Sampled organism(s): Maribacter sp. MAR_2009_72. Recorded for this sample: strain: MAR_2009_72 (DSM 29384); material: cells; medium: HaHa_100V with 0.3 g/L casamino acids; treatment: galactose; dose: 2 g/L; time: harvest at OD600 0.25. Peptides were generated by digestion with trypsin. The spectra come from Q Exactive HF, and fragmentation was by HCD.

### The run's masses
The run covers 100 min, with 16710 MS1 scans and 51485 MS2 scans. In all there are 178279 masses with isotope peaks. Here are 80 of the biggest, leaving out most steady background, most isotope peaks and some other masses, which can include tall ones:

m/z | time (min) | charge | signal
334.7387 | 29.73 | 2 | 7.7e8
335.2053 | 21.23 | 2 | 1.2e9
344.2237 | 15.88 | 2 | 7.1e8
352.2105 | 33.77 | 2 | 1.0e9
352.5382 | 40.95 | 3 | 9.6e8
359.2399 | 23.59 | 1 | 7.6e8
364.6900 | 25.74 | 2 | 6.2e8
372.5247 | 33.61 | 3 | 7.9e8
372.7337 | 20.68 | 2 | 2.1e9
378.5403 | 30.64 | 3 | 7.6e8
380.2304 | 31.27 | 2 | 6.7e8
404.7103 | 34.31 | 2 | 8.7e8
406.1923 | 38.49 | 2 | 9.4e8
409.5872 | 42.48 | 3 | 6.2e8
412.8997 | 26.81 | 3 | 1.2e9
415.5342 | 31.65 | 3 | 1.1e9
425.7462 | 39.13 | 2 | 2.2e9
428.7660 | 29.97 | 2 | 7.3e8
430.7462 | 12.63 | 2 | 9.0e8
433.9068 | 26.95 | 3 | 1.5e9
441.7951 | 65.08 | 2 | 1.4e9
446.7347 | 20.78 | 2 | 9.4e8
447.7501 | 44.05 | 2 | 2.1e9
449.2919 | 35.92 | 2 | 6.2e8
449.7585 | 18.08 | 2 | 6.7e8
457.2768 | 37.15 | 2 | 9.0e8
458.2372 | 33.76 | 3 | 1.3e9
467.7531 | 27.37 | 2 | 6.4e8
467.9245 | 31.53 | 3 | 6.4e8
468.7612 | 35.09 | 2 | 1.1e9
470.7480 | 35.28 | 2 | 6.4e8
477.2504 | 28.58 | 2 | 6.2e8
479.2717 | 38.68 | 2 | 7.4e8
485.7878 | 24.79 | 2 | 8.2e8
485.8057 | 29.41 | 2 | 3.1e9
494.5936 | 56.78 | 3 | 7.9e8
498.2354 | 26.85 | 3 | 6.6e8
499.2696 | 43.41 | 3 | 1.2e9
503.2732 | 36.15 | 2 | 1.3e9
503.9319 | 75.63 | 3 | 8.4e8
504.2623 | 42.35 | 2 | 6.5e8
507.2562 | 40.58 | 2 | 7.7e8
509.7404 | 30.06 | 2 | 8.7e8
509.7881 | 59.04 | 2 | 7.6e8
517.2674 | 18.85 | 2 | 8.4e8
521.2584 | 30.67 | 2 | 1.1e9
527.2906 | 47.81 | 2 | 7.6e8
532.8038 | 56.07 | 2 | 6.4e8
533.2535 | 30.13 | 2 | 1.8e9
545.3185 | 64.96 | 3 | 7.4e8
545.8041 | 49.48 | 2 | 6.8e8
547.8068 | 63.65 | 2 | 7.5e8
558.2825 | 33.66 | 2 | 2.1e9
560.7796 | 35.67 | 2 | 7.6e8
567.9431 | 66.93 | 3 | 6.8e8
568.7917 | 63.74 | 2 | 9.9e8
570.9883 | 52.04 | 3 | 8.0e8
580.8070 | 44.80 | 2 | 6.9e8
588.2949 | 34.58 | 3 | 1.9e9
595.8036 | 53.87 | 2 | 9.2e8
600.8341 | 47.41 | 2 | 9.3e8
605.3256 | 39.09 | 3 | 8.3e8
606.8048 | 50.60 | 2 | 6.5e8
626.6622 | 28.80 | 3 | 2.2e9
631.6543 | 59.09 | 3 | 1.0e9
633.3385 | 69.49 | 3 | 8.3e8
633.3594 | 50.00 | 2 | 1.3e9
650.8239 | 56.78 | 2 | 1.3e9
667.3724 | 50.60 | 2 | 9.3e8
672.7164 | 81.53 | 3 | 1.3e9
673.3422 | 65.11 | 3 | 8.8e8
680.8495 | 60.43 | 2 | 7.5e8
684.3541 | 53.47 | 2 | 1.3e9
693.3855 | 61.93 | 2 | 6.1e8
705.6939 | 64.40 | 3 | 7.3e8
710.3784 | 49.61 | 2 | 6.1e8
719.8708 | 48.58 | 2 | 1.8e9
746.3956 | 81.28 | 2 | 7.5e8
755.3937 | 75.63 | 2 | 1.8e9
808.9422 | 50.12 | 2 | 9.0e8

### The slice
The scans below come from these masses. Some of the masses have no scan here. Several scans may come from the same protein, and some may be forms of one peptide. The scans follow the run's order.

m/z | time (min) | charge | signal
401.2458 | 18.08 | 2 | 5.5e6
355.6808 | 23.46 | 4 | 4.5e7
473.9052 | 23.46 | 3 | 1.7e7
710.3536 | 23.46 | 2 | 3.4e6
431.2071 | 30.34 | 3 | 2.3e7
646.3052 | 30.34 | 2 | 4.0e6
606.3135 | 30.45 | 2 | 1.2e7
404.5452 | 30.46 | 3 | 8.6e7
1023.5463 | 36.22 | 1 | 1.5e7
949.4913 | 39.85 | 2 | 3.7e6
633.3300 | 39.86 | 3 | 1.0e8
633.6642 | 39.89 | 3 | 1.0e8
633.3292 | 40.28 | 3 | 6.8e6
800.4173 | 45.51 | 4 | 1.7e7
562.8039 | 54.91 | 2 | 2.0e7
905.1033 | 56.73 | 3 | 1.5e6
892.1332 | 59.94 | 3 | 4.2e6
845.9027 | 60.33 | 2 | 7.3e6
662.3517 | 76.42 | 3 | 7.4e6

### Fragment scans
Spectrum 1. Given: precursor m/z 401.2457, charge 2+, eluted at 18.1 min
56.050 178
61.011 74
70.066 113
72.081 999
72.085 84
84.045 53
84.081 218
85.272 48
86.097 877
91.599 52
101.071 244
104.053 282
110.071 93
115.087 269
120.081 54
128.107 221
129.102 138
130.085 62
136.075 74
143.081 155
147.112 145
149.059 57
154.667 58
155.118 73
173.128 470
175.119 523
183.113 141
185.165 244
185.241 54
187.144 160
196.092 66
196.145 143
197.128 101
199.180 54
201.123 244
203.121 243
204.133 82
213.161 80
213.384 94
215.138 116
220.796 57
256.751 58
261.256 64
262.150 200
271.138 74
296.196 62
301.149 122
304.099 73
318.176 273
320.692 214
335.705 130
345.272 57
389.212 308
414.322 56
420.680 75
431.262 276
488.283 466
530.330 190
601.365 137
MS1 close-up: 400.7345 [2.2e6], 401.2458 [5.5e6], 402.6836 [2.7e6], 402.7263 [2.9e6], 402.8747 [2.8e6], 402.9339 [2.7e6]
Annotated peaks: 147.112: y1 | 204.133: y2 | 318.176: y3 | 389.212: y4 | 488.283: y5 | 601.365: y6 | 201.123: b2 | 129.102: y1-H2O | 130.085: y1-NH3 | 301.149: y3-NH3 | 183.113: b2-H2O | 296.196: b3-H2O | 173.128: a2 | 185.165: int IV-CO | 187.144: int TI-CO | 197.128: int TI-H2O | 213.161: int IV | 215.138: int TI | 72.081: immonium V | 84.081: immonium K-NH3 | 86.097: immonium L/I
Best match: VTIVANGK, high, 95%
From: 3-keto-alpha-glucoside-1,2-lyase/3-keto-2-hydroxy-glucal hydratase domain-containing protein (SAMN05192545_0590, A0ABY0U3J4, Maribacter dokdonensis)

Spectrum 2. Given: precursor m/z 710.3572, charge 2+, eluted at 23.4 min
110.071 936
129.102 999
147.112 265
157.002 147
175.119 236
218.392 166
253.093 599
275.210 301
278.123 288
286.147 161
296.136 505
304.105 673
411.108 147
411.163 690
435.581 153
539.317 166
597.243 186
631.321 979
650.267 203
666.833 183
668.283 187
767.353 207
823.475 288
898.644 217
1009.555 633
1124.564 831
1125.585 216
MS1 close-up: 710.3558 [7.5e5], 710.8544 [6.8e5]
Annotated peaks: 147.112: y1 | 275.210: y2 | 539.317: y4 | 823.475: y7 | 1009.555: y8 | 1124.564: y9 | 631.321: y10++ | 666.833: y11++ | 296.136: b3 | 411.163: b4 | 597.243: b5 | 668.283: b6 | 767.353: b7 | 129.102: y1-H2O | 278.123: b3-H2O | 650.267: b6-H2O | 253.093: int HD | 110.071: immonium H
Best match: SAHDWAVNTYKK, very high, 99%
From: Carboxypeptidase Q (SAMN05192545_3094, A0ABY0UVB2, Maribacter dokdonensis)

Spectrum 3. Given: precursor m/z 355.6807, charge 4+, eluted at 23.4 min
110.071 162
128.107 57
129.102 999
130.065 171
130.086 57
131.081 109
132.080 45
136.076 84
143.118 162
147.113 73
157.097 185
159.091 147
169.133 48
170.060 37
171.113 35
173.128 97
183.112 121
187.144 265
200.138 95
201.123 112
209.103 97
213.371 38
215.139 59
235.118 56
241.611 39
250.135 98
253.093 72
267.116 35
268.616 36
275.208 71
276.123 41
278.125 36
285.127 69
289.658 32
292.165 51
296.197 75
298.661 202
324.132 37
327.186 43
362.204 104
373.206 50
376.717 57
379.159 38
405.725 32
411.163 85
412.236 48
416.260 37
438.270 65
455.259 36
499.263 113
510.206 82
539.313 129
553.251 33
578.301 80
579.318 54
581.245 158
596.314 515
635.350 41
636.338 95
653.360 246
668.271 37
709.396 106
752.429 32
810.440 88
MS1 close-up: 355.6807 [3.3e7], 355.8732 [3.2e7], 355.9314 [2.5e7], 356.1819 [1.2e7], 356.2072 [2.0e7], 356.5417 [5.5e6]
Same neutral mass as scan 2, at another charge and at about the same time. The peaks in common include scan 2's b4, b6, y1, y2 and y4.
Annotated peaks: 147.113: y1 | 275.208: y2 | 438.270: y3 | 539.313: y4 | 653.360: y5 | 327.186: y5++ | 752.429: y6 | 376.717: y6++ | 412.236: y7++ | 411.163: b4 | 668.271: b6 | 129.102: y1-H2O | 130.086: y1-NH3 | 635.350: y5-H2O | 636.338: y5-NH3 | 278.125: b3-H2O | 131.081: a2 | 324.132: int AHD | 379.159: int NTY | 510.206: int AHDW | 110.071: immonium H | 136.076: immonium Y | 159.091: immonium W
Best match: SAHDWAVNTYKK, very high, 99%
From: Carboxypeptidase Q (SAMN05192545_3094, A0ABY0UVB2, Maribacter dokdonensis)
Apparently also in the isolation window: GVVTLPHGTGK (3+), giving 157.097: b2 | 362.204: y4 | 499.263: y5 | 596.314: y6 | 709.396: y7 | 810.440: y8

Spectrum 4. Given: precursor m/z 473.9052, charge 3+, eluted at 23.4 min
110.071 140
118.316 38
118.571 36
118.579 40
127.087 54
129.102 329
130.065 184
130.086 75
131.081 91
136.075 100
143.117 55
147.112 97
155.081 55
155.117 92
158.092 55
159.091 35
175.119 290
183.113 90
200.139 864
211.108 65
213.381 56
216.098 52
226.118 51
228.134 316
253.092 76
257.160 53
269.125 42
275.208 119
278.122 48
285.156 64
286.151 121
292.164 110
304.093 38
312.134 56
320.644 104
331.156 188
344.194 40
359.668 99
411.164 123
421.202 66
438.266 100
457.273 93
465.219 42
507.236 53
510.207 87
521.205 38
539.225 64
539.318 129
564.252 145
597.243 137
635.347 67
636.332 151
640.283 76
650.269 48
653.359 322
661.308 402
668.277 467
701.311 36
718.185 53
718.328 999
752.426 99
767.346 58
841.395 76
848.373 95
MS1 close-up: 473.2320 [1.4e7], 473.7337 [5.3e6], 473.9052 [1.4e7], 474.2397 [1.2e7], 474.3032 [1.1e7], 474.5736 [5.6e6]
Same neutral mass as scan 3, in a different charge state and at about the same time. Recurring here: that scan's b4, b6, y1, y2, y3, y4, y5 and y6.
Annotated peaks: 147.112: y1 | 275.208: y2 | 438.266: y3 | 539.318: y4 | 653.359: y5 | 752.426: y6 | 411.164: b4 | 597.243: b5 | 668.277: b6 | 767.346: b7 | 129.102: y1-H2O | 130.086: y1-NH3 | 635.347: y5-H2O | 636.332: y5-NH3 | 278.122: b3-H2O | 650.269: b6-H2O | 564.252: b10-H2O++ | 131.081: a2 | 640.283: a6 | 285.156: int AVN | 510.207: int AHDW | 110.071: immonium H | 136.075: immonium Y | 159.091: immonium W
Best match: SAHDWAVNTYKK, very high, 99%
From: Carboxypeptidase Q (SAMN05192545_3094, A0ABY0UVB2, Maribacter dokdonensis)

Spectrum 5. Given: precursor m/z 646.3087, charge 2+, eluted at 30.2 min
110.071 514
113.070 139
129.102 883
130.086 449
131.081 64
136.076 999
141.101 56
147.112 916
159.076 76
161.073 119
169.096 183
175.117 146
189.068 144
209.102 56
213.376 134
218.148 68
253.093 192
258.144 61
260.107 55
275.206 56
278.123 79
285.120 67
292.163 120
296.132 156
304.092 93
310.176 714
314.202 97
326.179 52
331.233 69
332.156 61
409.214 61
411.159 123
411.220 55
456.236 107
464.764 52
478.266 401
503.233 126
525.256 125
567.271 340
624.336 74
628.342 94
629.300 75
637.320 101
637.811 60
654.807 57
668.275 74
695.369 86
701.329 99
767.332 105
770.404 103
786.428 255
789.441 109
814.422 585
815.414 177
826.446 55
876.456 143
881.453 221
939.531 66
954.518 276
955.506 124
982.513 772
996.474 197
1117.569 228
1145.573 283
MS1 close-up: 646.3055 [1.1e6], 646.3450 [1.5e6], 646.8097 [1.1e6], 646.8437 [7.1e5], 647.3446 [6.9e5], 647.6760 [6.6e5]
Relative to scan 3, the neutral mass is about 128.09 Da lighter. Recurring here: that scan's b4, b6 and y1. Shifted by that mass: scan 3's y3 to 310.176 (y2 here), y4 to 411.220 (y3 here), y6 to 624.336 (y5 here).
Annotated peaks: 147.112: y1 | 310.176: y2 | 411.220: y3 | 624.336: y5 | 695.369: y6 | 881.453: y7 | 996.474: y8 | 567.271: y9++ | 159.076: b2 | 296.132: b3 | 411.159: b4 | 668.275: b6 | 129.102: y1-H2O | 130.086: y1-NH3 | 292.163: y2-H2O | 278.123: b3-H2O | 131.081: a2 | 209.102: int AH | 253.093: int HD | 110.071: immonium H | 136.076: immonium Y
Best match: SAHDWAVNTYK, very high, 99%
From: Carboxypeptidase Q (SAMN05192545_3094, A0ABY0UVB2, Maribacter dokdonensis)

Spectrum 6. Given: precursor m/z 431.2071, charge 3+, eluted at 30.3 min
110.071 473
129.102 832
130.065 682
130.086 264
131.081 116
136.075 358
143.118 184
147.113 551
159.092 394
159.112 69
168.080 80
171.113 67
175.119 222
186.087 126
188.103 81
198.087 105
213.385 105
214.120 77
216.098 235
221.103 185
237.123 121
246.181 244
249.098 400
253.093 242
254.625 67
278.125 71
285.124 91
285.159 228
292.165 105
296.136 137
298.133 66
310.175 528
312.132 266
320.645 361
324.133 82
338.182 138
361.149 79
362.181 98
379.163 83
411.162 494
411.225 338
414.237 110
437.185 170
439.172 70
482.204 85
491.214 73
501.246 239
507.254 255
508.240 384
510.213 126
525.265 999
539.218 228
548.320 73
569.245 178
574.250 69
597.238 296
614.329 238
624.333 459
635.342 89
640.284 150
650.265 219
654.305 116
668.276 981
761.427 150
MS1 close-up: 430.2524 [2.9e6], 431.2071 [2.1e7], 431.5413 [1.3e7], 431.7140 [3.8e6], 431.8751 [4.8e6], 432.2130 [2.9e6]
Same neutral mass as scan 5, at another charge and at about the same time. Recurring here: scan 5's b3, b4, b6, y1, y2, y3 and y5.
Annotated peaks: 147.113: y1 | 310.175: y2 | 411.225: y3 | 525.265: y4 | 624.333: y5 | 296.136: b3 | 411.162: b4 | 597.238: b5 | 668.276: b6 | 129.102: y1-H2O | 130.086: y1-NH3 | 292.165: y2-H2O | 507.254: y4-H2O | 508.240: y4-NH3 | 254.625: y4-NH3++ | 278.125: b3-H2O | 650.265: b6-H2O | 131.081: a2 | 569.245: a5 | 640.284: a6 | 143.118: int AV-CO | 171.113: int AV | 188.103: int NT-CO | 198.087: int NT-H2O | 214.120: int VN | 216.098: int NT | 253.093: int HD | 361.149: int NTY-H2O | 379.163: int NTY | 439.172: int HDW | 110.071: immonium H | 136.075: immonium Y | 159.092: immonium W
Best match: SAHDWAVNTYK, very high, 99%
From: Carboxypeptidase Q (SAMN05192545_3094, A0ABY0UVB2, Maribacter dokdonensis)

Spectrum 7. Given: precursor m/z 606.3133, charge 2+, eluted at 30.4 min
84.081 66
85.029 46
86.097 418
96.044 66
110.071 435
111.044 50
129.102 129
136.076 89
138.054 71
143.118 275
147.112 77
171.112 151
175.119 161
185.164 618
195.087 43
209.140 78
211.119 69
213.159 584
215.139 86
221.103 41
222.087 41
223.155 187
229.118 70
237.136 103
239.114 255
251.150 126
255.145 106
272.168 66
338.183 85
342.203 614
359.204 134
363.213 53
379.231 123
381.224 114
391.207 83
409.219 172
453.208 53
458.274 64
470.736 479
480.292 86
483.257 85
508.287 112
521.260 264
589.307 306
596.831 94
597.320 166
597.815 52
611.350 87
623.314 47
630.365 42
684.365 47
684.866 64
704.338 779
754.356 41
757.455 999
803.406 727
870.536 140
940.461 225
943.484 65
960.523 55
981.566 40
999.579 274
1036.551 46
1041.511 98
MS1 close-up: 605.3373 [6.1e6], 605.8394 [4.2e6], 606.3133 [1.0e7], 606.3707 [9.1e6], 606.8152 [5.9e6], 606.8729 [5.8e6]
Annotated peaks: 175.119: y1 | 272.168: y2 | 359.204: y3 | 458.274: y4 | 589.307: y5 | 704.338: y6 | 803.406: y7 | 1041.511: y9 | 521.260: y9++ | 171.112: b2 | 409.219: b4 | 508.287: b5 | 623.314: b6 | 754.356: b7 | 940.461: b9 | 470.736: b9++ | 255.145: y2-NH3 | 391.207: b4-H2O | 143.118: a2 | 381.224: a4 | 480.292: a5 | 209.140: int HV-CO | 211.119: int TH-CO | 215.139: int IT | 221.103: int TH-H2O | 237.136: int HV | 239.114: int TH | 338.183: int THV | 453.208: int THVD | 86.097: immonium L/I | 110.071: immonium H
Best match: GITHVDMVSPR, very high, 99%
From: Carboxypeptidase Q (SAMN05192545_3094, A0ABY0UVB2, Maribacter dokdonensis)
Apparently also in the isolation window: IVEIPASNLKK (2+), giving 147.112: y1 | 213.159: b2 | 342.203: b3 | 757.455: y7 | 870.536: y8 | 999.579: y9

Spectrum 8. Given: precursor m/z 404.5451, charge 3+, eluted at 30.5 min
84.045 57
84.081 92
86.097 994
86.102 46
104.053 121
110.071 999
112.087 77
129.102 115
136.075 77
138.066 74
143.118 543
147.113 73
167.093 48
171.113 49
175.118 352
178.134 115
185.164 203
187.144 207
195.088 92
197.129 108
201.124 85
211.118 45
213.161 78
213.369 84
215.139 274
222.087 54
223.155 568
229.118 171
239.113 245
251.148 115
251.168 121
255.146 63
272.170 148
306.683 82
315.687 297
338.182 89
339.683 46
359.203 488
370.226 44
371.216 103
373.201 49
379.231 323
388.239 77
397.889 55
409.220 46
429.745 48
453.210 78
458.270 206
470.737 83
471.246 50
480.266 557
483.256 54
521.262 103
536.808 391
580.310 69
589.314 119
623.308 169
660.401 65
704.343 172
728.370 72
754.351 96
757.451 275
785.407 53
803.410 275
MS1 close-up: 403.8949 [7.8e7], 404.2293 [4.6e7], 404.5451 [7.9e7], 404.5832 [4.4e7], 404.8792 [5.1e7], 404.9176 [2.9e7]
The same neutral mass as scan 7, in a different charge state and at about the same time. The peaks in common include that scan's y1, y2, y3, y4, y5, y6, y7 and y9++.
Annotated peaks: 175.118: y1 | 272.170: y2 | 359.203: y3 | 458.270: y4 | 589.314: y5 | 704.343: y6 | 803.410: y7 | 521.262: y9++ | 171.113: b2 | 409.220: b4 | 623.308: b6 | 754.351: b7 | 470.737: b9++ | 255.146: y2-NH3 | 785.407: y7-H2O | 143.118: a2 | 187.144: int IT-CO | 197.129: int IT-H2O | 211.118: int TH-CO | 215.139: int IT | 239.113: int TH | 338.182: int THV | 453.210: int THVD | 86.097: immonium L/I | 104.053: immonium M | 110.071: immonium H | 112.087: immonium R-NH3
Best match: GITHVDMVSPR, very high, 99%
From: Carboxypeptidase Q (SAMN05192545_3094, A0ABY0UVB2, Maribacter dokdonensis)

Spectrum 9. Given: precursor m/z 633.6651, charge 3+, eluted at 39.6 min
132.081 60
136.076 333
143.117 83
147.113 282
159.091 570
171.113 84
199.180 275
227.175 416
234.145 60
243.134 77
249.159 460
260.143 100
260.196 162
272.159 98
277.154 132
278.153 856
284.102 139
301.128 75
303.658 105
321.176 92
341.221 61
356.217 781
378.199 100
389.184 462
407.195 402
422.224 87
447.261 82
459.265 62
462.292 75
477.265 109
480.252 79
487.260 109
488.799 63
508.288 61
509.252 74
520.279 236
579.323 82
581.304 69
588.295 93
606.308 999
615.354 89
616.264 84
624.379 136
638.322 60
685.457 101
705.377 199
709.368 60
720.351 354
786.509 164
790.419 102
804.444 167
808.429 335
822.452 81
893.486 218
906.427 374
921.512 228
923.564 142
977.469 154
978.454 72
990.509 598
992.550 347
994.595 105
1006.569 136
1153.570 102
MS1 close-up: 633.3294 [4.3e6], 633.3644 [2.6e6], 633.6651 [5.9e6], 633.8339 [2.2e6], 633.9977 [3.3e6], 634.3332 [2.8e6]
Annotated peaks: 147.113: y1 | 234.145: y2 | 321.176: y3 | 422.224: y4 | 509.252: y5 | 606.308: y6 | 303.658: y6++ | 720.351: y7 | 906.427: y8 | 977.469: y9 | 171.113: b2 | 508.288: b5 | 579.323: b6 | 808.429: b8 | 921.512: b9 | 992.550: b10 | 588.295: y6-H2O | 790.419: b8-H2O | 581.304: b11-NH3++ | 638.322: b12-NH3++ | 143.117: a2 | 272.159: int ASL | 159.091: immonium W
Best match: VASLHATQLAWNPSTSSK at M+1, very high, 99%
From: Carboxypeptidase Q (SAMN05192545_3094, A0ABY0UVB2, Maribacter dokdonensis)

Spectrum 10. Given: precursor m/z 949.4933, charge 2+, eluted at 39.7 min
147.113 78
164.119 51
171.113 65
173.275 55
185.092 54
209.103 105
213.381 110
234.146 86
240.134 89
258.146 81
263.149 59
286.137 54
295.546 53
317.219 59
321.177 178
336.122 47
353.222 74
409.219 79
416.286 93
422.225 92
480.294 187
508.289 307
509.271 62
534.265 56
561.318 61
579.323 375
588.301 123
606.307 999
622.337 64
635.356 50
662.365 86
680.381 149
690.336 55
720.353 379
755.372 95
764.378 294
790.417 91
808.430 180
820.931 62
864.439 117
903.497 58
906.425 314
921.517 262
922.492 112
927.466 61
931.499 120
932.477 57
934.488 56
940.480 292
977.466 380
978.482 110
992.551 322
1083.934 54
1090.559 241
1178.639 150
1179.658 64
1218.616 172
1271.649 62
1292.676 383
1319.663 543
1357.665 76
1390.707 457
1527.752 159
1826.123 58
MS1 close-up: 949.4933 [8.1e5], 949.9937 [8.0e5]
Annotated peaks: 147.113: y1 | 234.146: y2 | 321.177: y3 | 422.225: y4 | 606.307: y6 | 720.353: y7 | 906.425: y8 | 977.466: y9 | 1090.559: y10 | 1218.616: y11 | 1319.663: y12 | 1390.707: y13 | 1527.752: y14 | 764.378: y14++ | 820.931: y15++ | 864.439: y16++ | 171.113: b2 | 258.146: b3 | 508.289: b5 | 579.323: b6 | 680.381: b7 | 808.430: b8 | 921.517: b9 | 992.551: b10 | 1178.639: b11 | 1292.676: b12 | 588.301: y6-H2O | 755.372: y14-H2O++ | 240.134: b3-H2O | 353.222: b4-H2O | 561.318: b6-H2O | 662.365: b7-H2O | 790.417: b8-H2O | 903.497: b9-H2O | 480.294: a5 | 940.480: p-H2O++ | 185.092: int PS | 209.103: int HA | 409.219: int ASLH
Best match: VASLHATQLAWNPSTSSK, very high, 99%
From: Carboxypeptidase Q (SAMN05192545_3094, A0ABY0UVB2, Maribacter dokdonensis)

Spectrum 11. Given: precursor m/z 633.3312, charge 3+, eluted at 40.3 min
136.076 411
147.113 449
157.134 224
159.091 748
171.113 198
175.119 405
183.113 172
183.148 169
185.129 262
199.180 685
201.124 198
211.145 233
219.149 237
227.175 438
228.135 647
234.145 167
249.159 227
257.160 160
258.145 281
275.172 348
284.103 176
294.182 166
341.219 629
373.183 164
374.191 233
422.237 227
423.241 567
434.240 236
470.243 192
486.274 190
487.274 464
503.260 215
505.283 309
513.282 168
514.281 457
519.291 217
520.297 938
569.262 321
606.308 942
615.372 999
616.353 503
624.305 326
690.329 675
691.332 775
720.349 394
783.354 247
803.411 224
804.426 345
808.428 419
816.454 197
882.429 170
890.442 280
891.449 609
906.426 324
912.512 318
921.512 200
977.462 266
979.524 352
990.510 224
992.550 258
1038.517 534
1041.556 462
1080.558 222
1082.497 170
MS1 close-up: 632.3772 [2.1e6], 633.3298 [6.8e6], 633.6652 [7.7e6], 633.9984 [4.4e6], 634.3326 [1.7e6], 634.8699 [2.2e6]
The same neutral mass as scan 10, at another charge. The peaks in common include that scan's b9, b10, y1, y2, y6, y7, y8 and y9.
Annotated peaks: 147.113: y1 | 234.145: y2 | 606.308: y6 | 720.349: y7 | 906.426: y8 | 977.462: y9 | 171.113: b2 | 258.145: b3 | 808.428: b8 | 921.512: b9 | 992.550: b10 | 891.449: y17-NH3++ | 159.091: immonium W
Best match: VASLHATQLAWNPSTSSK, very high, 99%
From: Carboxypeptidase Q (SAMN05192545_3094, A0ABY0UVB2, Maribacter dokdonensis)
Apparently also in the isolation window: LNFSIGYTGHR (2+), giving 175.119: y1 | 228.135: b2 | 470.243: y4 | 690.329: y6 | 803.411: y7 | 890.442: y8

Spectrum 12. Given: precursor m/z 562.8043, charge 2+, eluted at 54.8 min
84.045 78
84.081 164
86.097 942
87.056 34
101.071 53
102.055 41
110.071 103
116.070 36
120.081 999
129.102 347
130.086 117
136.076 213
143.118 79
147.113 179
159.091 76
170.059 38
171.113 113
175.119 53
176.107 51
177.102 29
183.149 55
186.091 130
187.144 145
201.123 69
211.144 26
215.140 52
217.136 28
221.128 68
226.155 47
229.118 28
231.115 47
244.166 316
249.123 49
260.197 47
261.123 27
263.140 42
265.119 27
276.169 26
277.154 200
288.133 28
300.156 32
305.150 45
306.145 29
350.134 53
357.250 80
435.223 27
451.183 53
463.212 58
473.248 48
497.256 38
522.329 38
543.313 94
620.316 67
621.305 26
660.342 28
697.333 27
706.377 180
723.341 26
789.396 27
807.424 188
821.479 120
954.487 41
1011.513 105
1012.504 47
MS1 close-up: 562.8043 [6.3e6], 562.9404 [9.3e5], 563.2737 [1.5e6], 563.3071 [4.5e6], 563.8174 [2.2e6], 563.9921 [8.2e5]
Annotated peaks: 147.113: y1 | 244.166: y2 | 357.250: y3 | 543.313: y5 | 706.377: y6 | 807.424: y7 | 954.487: y8 | 1011.513: y9 | 171.113: b2 | 129.102: y1-H2O | 130.086: y1-NH3 | 226.155: y2-H2O | 497.256: y9-H2O++ | 143.118: a2 | 183.149: int LP-CO | 201.123: int DL-CO | 211.144: int LP | 221.128: int FT-CO | 229.118: int DL | 231.115: int FT-H2O | 249.123: int FT | 265.119: int TY | 288.133: int GFT-H2O | 300.156: int ADL | 306.145: int GFT | 350.134: int YAD | 451.183: int TYAD | 84.081: immonium K-NH3 | 86.097: immonium L/I | 120.081: immonium F | 136.076: immonium Y
Best match: LGFTYADLPK, very high, 99%

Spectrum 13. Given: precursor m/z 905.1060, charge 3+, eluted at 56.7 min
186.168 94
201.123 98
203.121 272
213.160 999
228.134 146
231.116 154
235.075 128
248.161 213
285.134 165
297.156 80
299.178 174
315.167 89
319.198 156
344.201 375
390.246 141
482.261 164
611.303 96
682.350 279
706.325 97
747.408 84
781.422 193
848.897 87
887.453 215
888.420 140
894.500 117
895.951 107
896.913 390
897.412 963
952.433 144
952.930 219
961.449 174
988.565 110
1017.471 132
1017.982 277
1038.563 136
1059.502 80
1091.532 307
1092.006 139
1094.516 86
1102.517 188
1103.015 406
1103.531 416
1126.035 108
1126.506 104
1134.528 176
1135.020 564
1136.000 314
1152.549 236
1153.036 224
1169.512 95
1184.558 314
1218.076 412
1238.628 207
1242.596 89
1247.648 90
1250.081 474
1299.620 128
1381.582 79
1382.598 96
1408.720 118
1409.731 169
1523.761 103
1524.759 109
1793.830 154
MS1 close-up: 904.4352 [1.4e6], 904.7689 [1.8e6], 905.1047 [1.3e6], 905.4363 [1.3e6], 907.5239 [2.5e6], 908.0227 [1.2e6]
Annotated peaks: 248.161: y2 | 319.198: y3 | 482.261: y4 | 611.303: y5 | 1169.512: y9 | 1381.582: y11 | 896.913: y15++ | 961.449: y16++ | 1017.982: y17++ | 1135.020: y19++ | 1184.558: y20++ | 1250.081: y21++ | 1299.620: y22++ | 213.160: b2 | 344.201: b3 | 952.433: y16-H2O++ | 952.930: y16-NH3++ | 1103.015: y19-CH4SO++ | 1126.506: y19-NH3++ | 1152.549: y20-CH4SO++ | 1409.731: b13-H2O | 1524.759: b14-H2O | 897.412: y15++ M+1
Best match: IVMVSM[+15.9949]LQ[+0.9840]PTGRPDENWEEYATK at M+2, low, 45%; or IVMVSM[+15.9949]LQPTGRPDENWEEYATK at M+3, low, 40%
The 1 Da shift has two readings: isotope or deamidation.
From: Carboxypeptidase Q (SAMN05192545_3094, A0ABY0UVB2, Maribacter dokdonensis)

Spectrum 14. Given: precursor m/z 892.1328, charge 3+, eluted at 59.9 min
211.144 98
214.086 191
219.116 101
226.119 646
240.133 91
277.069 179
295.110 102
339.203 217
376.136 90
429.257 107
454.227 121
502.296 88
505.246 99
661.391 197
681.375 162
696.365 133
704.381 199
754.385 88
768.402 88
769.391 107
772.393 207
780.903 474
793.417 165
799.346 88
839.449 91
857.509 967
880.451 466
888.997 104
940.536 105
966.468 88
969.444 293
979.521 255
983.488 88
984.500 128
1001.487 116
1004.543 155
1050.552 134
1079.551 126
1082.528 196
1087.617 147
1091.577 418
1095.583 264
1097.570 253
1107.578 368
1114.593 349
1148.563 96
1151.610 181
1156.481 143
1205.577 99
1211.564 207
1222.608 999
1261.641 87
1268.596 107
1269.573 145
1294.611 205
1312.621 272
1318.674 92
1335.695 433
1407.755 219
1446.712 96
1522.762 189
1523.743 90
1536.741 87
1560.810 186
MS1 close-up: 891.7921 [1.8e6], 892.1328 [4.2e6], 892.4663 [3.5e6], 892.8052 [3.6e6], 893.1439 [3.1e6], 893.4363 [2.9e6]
Annotated peaks: 502.296: y4 | 793.417: y6 | 880.451: y7 | 979.521: y8 | 1050.552: y9 | 1107.578: y10 | 1222.608: y11 | 1335.695: y12 | 1560.810: y14 | 780.903: y14++ | 1001.487: b9 | 1114.593: b10 | 1205.577: y11-NH3 | 1318.674: y12-NH3 | 1446.712: y13-NH3 | 772.393: y14-NH3++ | 240.133: b2-NH3 | 768.402: b6-H2O | 769.391: b6-NH3 | 839.449: b7-H2O | 983.488: b9-H2O | 1097.570: b10-NH3 | 211.144: int LP | 226.119: int PQ | 339.203: int LPQ | 454.227: int PQIN[+0.9840]
Best match: QKWETIASGLPQIN[+0.9840]GAVSYQNQLK, high, 90%

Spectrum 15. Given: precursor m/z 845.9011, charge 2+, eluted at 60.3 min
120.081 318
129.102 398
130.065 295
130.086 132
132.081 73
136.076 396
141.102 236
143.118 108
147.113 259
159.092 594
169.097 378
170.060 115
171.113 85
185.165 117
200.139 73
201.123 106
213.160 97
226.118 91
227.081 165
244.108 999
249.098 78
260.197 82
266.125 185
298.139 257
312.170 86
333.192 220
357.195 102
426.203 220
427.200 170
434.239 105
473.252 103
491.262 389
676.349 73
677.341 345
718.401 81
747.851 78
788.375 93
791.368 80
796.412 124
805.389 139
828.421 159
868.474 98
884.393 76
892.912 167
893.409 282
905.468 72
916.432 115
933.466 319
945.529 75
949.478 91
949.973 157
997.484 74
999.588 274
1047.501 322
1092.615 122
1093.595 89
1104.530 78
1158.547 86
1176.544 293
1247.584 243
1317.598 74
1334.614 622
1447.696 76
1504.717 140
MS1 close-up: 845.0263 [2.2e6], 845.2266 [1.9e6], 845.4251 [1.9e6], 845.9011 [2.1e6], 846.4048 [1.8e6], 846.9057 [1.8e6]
Annotated peaks: 147.113: y1 | 333.192: y2 | 434.239: y3 | 491.262: y4 | 677.341: y5 | 933.466: y7 | 1047.501: y8 | 1176.544: y9 | 1247.584: y10 | 1334.614: y11 | 1447.696: y12 | 1504.717: y13 | 244.108: b2 | 357.195: b3 | 129.102: y1-H2O | 130.086: y1-NH3 | 473.252: y4-H2O | 788.375: y6-NH3 | 916.432: y7-NH3 | 1317.598: y11-NH3 | 143.118: int GI-CO | 171.113: int GI | 201.123: int IS | 159.092: immonium W
Best match: WGISAENQQWGTWK, very high, 99%
From: Carboxypeptidase Q (SAMN05192545_3094, A0ABY0UVB2, Maribacter dokdonensis)

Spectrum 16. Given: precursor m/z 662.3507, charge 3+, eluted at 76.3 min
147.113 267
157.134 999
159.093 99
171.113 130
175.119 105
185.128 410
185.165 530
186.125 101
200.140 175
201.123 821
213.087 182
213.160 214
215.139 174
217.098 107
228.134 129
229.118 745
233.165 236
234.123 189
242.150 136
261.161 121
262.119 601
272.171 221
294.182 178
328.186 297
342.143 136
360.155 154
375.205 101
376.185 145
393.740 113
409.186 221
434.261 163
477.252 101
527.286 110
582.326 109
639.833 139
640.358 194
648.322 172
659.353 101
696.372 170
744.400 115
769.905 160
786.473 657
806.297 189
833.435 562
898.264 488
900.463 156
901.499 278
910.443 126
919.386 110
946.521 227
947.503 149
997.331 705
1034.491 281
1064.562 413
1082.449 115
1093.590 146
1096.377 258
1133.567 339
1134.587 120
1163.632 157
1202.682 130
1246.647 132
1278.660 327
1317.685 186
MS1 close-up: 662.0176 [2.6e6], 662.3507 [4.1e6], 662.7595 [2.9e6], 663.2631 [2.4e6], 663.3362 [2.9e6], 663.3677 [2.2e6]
Annotated peaks: 147.113: y1 | 786.473: y7 | 393.740: y7++ | 901.499: y8 | 1064.562: y9 | 1163.632: y10 | 1278.660: y11 | 639.833: y11++ | 696.372: y12++ | 769.905: y13++ | 900.463: y15++ | 185.128: b2 | 157.134: a2 | 328.186: int LDV | 375.205: int LFN | 376.185: int FLD | 409.186: int FNF | 527.286: int PAKET
Best match: ALFNFLDVYDPAKETLK at M+1, high, 95%

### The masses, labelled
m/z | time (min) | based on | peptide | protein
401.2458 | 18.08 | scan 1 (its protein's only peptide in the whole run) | VTIVANGK | 3-keto-alpha-glucoside-1,2-lyase/3-keto-2-hydroxy-glucal hydratase domain-containing protein (A0ABY0U3J4) (rests on one peptide)
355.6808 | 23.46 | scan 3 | SAHDWAVNTYKK | Carboxypeptidase Q (A0ABY0UVB2)
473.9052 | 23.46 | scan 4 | SAHDWAVNTYKK | Carboxypeptidase Q (A0ABY0UVB2)
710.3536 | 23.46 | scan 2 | SAHDWAVNTYKK | Carboxypeptidase Q (A0ABY0UVB2)
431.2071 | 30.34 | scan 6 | SAHDWAVNTYK | Carboxypeptidase Q (A0ABY0UVB2)
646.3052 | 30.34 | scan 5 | SAHDWAVNTYK | Carboxypeptidase Q (A0ABY0UVB2)
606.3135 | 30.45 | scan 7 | GITHVDMVSPR | Carboxypeptidase Q (A0ABY0UVB2)
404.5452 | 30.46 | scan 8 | GITHVDMVSPR | Carboxypeptidase Q (A0ABY0UVB2)
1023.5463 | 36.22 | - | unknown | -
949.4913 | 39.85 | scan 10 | VASLHATQLAWNPSTSSK | Carboxypeptidase Q (A0ABY0UVB2)
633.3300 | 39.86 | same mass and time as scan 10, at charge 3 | VASLHATQLAWNPSTSSK | Carboxypeptidase Q (A0ABY0UVB2)
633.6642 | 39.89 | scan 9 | VASLHATQLAWNPSTSSK at M+1 | Carboxypeptidase Q (A0ABY0UVB2)
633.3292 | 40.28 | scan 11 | VASLHATQLAWNPSTSSK | Carboxypeptidase Q (A0ABY0UVB2)
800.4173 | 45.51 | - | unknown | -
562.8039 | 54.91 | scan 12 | LGFTYADLPK | -
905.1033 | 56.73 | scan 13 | IVMVSM[+15.9949]LQ[+0.9840]PTGRPDENWEEYATK at M+2 (uncertain) | Carboxypeptidase Q (A0ABY0UVB2)
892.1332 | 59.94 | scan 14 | QKWETIASGLPQIN[+0.9840]GAVSYQNQLK | -
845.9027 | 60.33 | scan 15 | WGISAENQQWGTWK | Carboxypeptidase Q (A0ABY0UVB2)
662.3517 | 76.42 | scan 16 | ALFNFLDVYDPAKETLK at M+1 | -

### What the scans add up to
- Scans 2, 3, 4, 5, 6, 7, 8, 9, 10, 11, 13 and 15: 6 peptides of Carboxypeptidase Q (SAMN05192545_3094, A0ABY0UVB2, Maribacter dokdonensis). These scans cover residues 62-87, 92-120 and 149-171 of its 515 residues.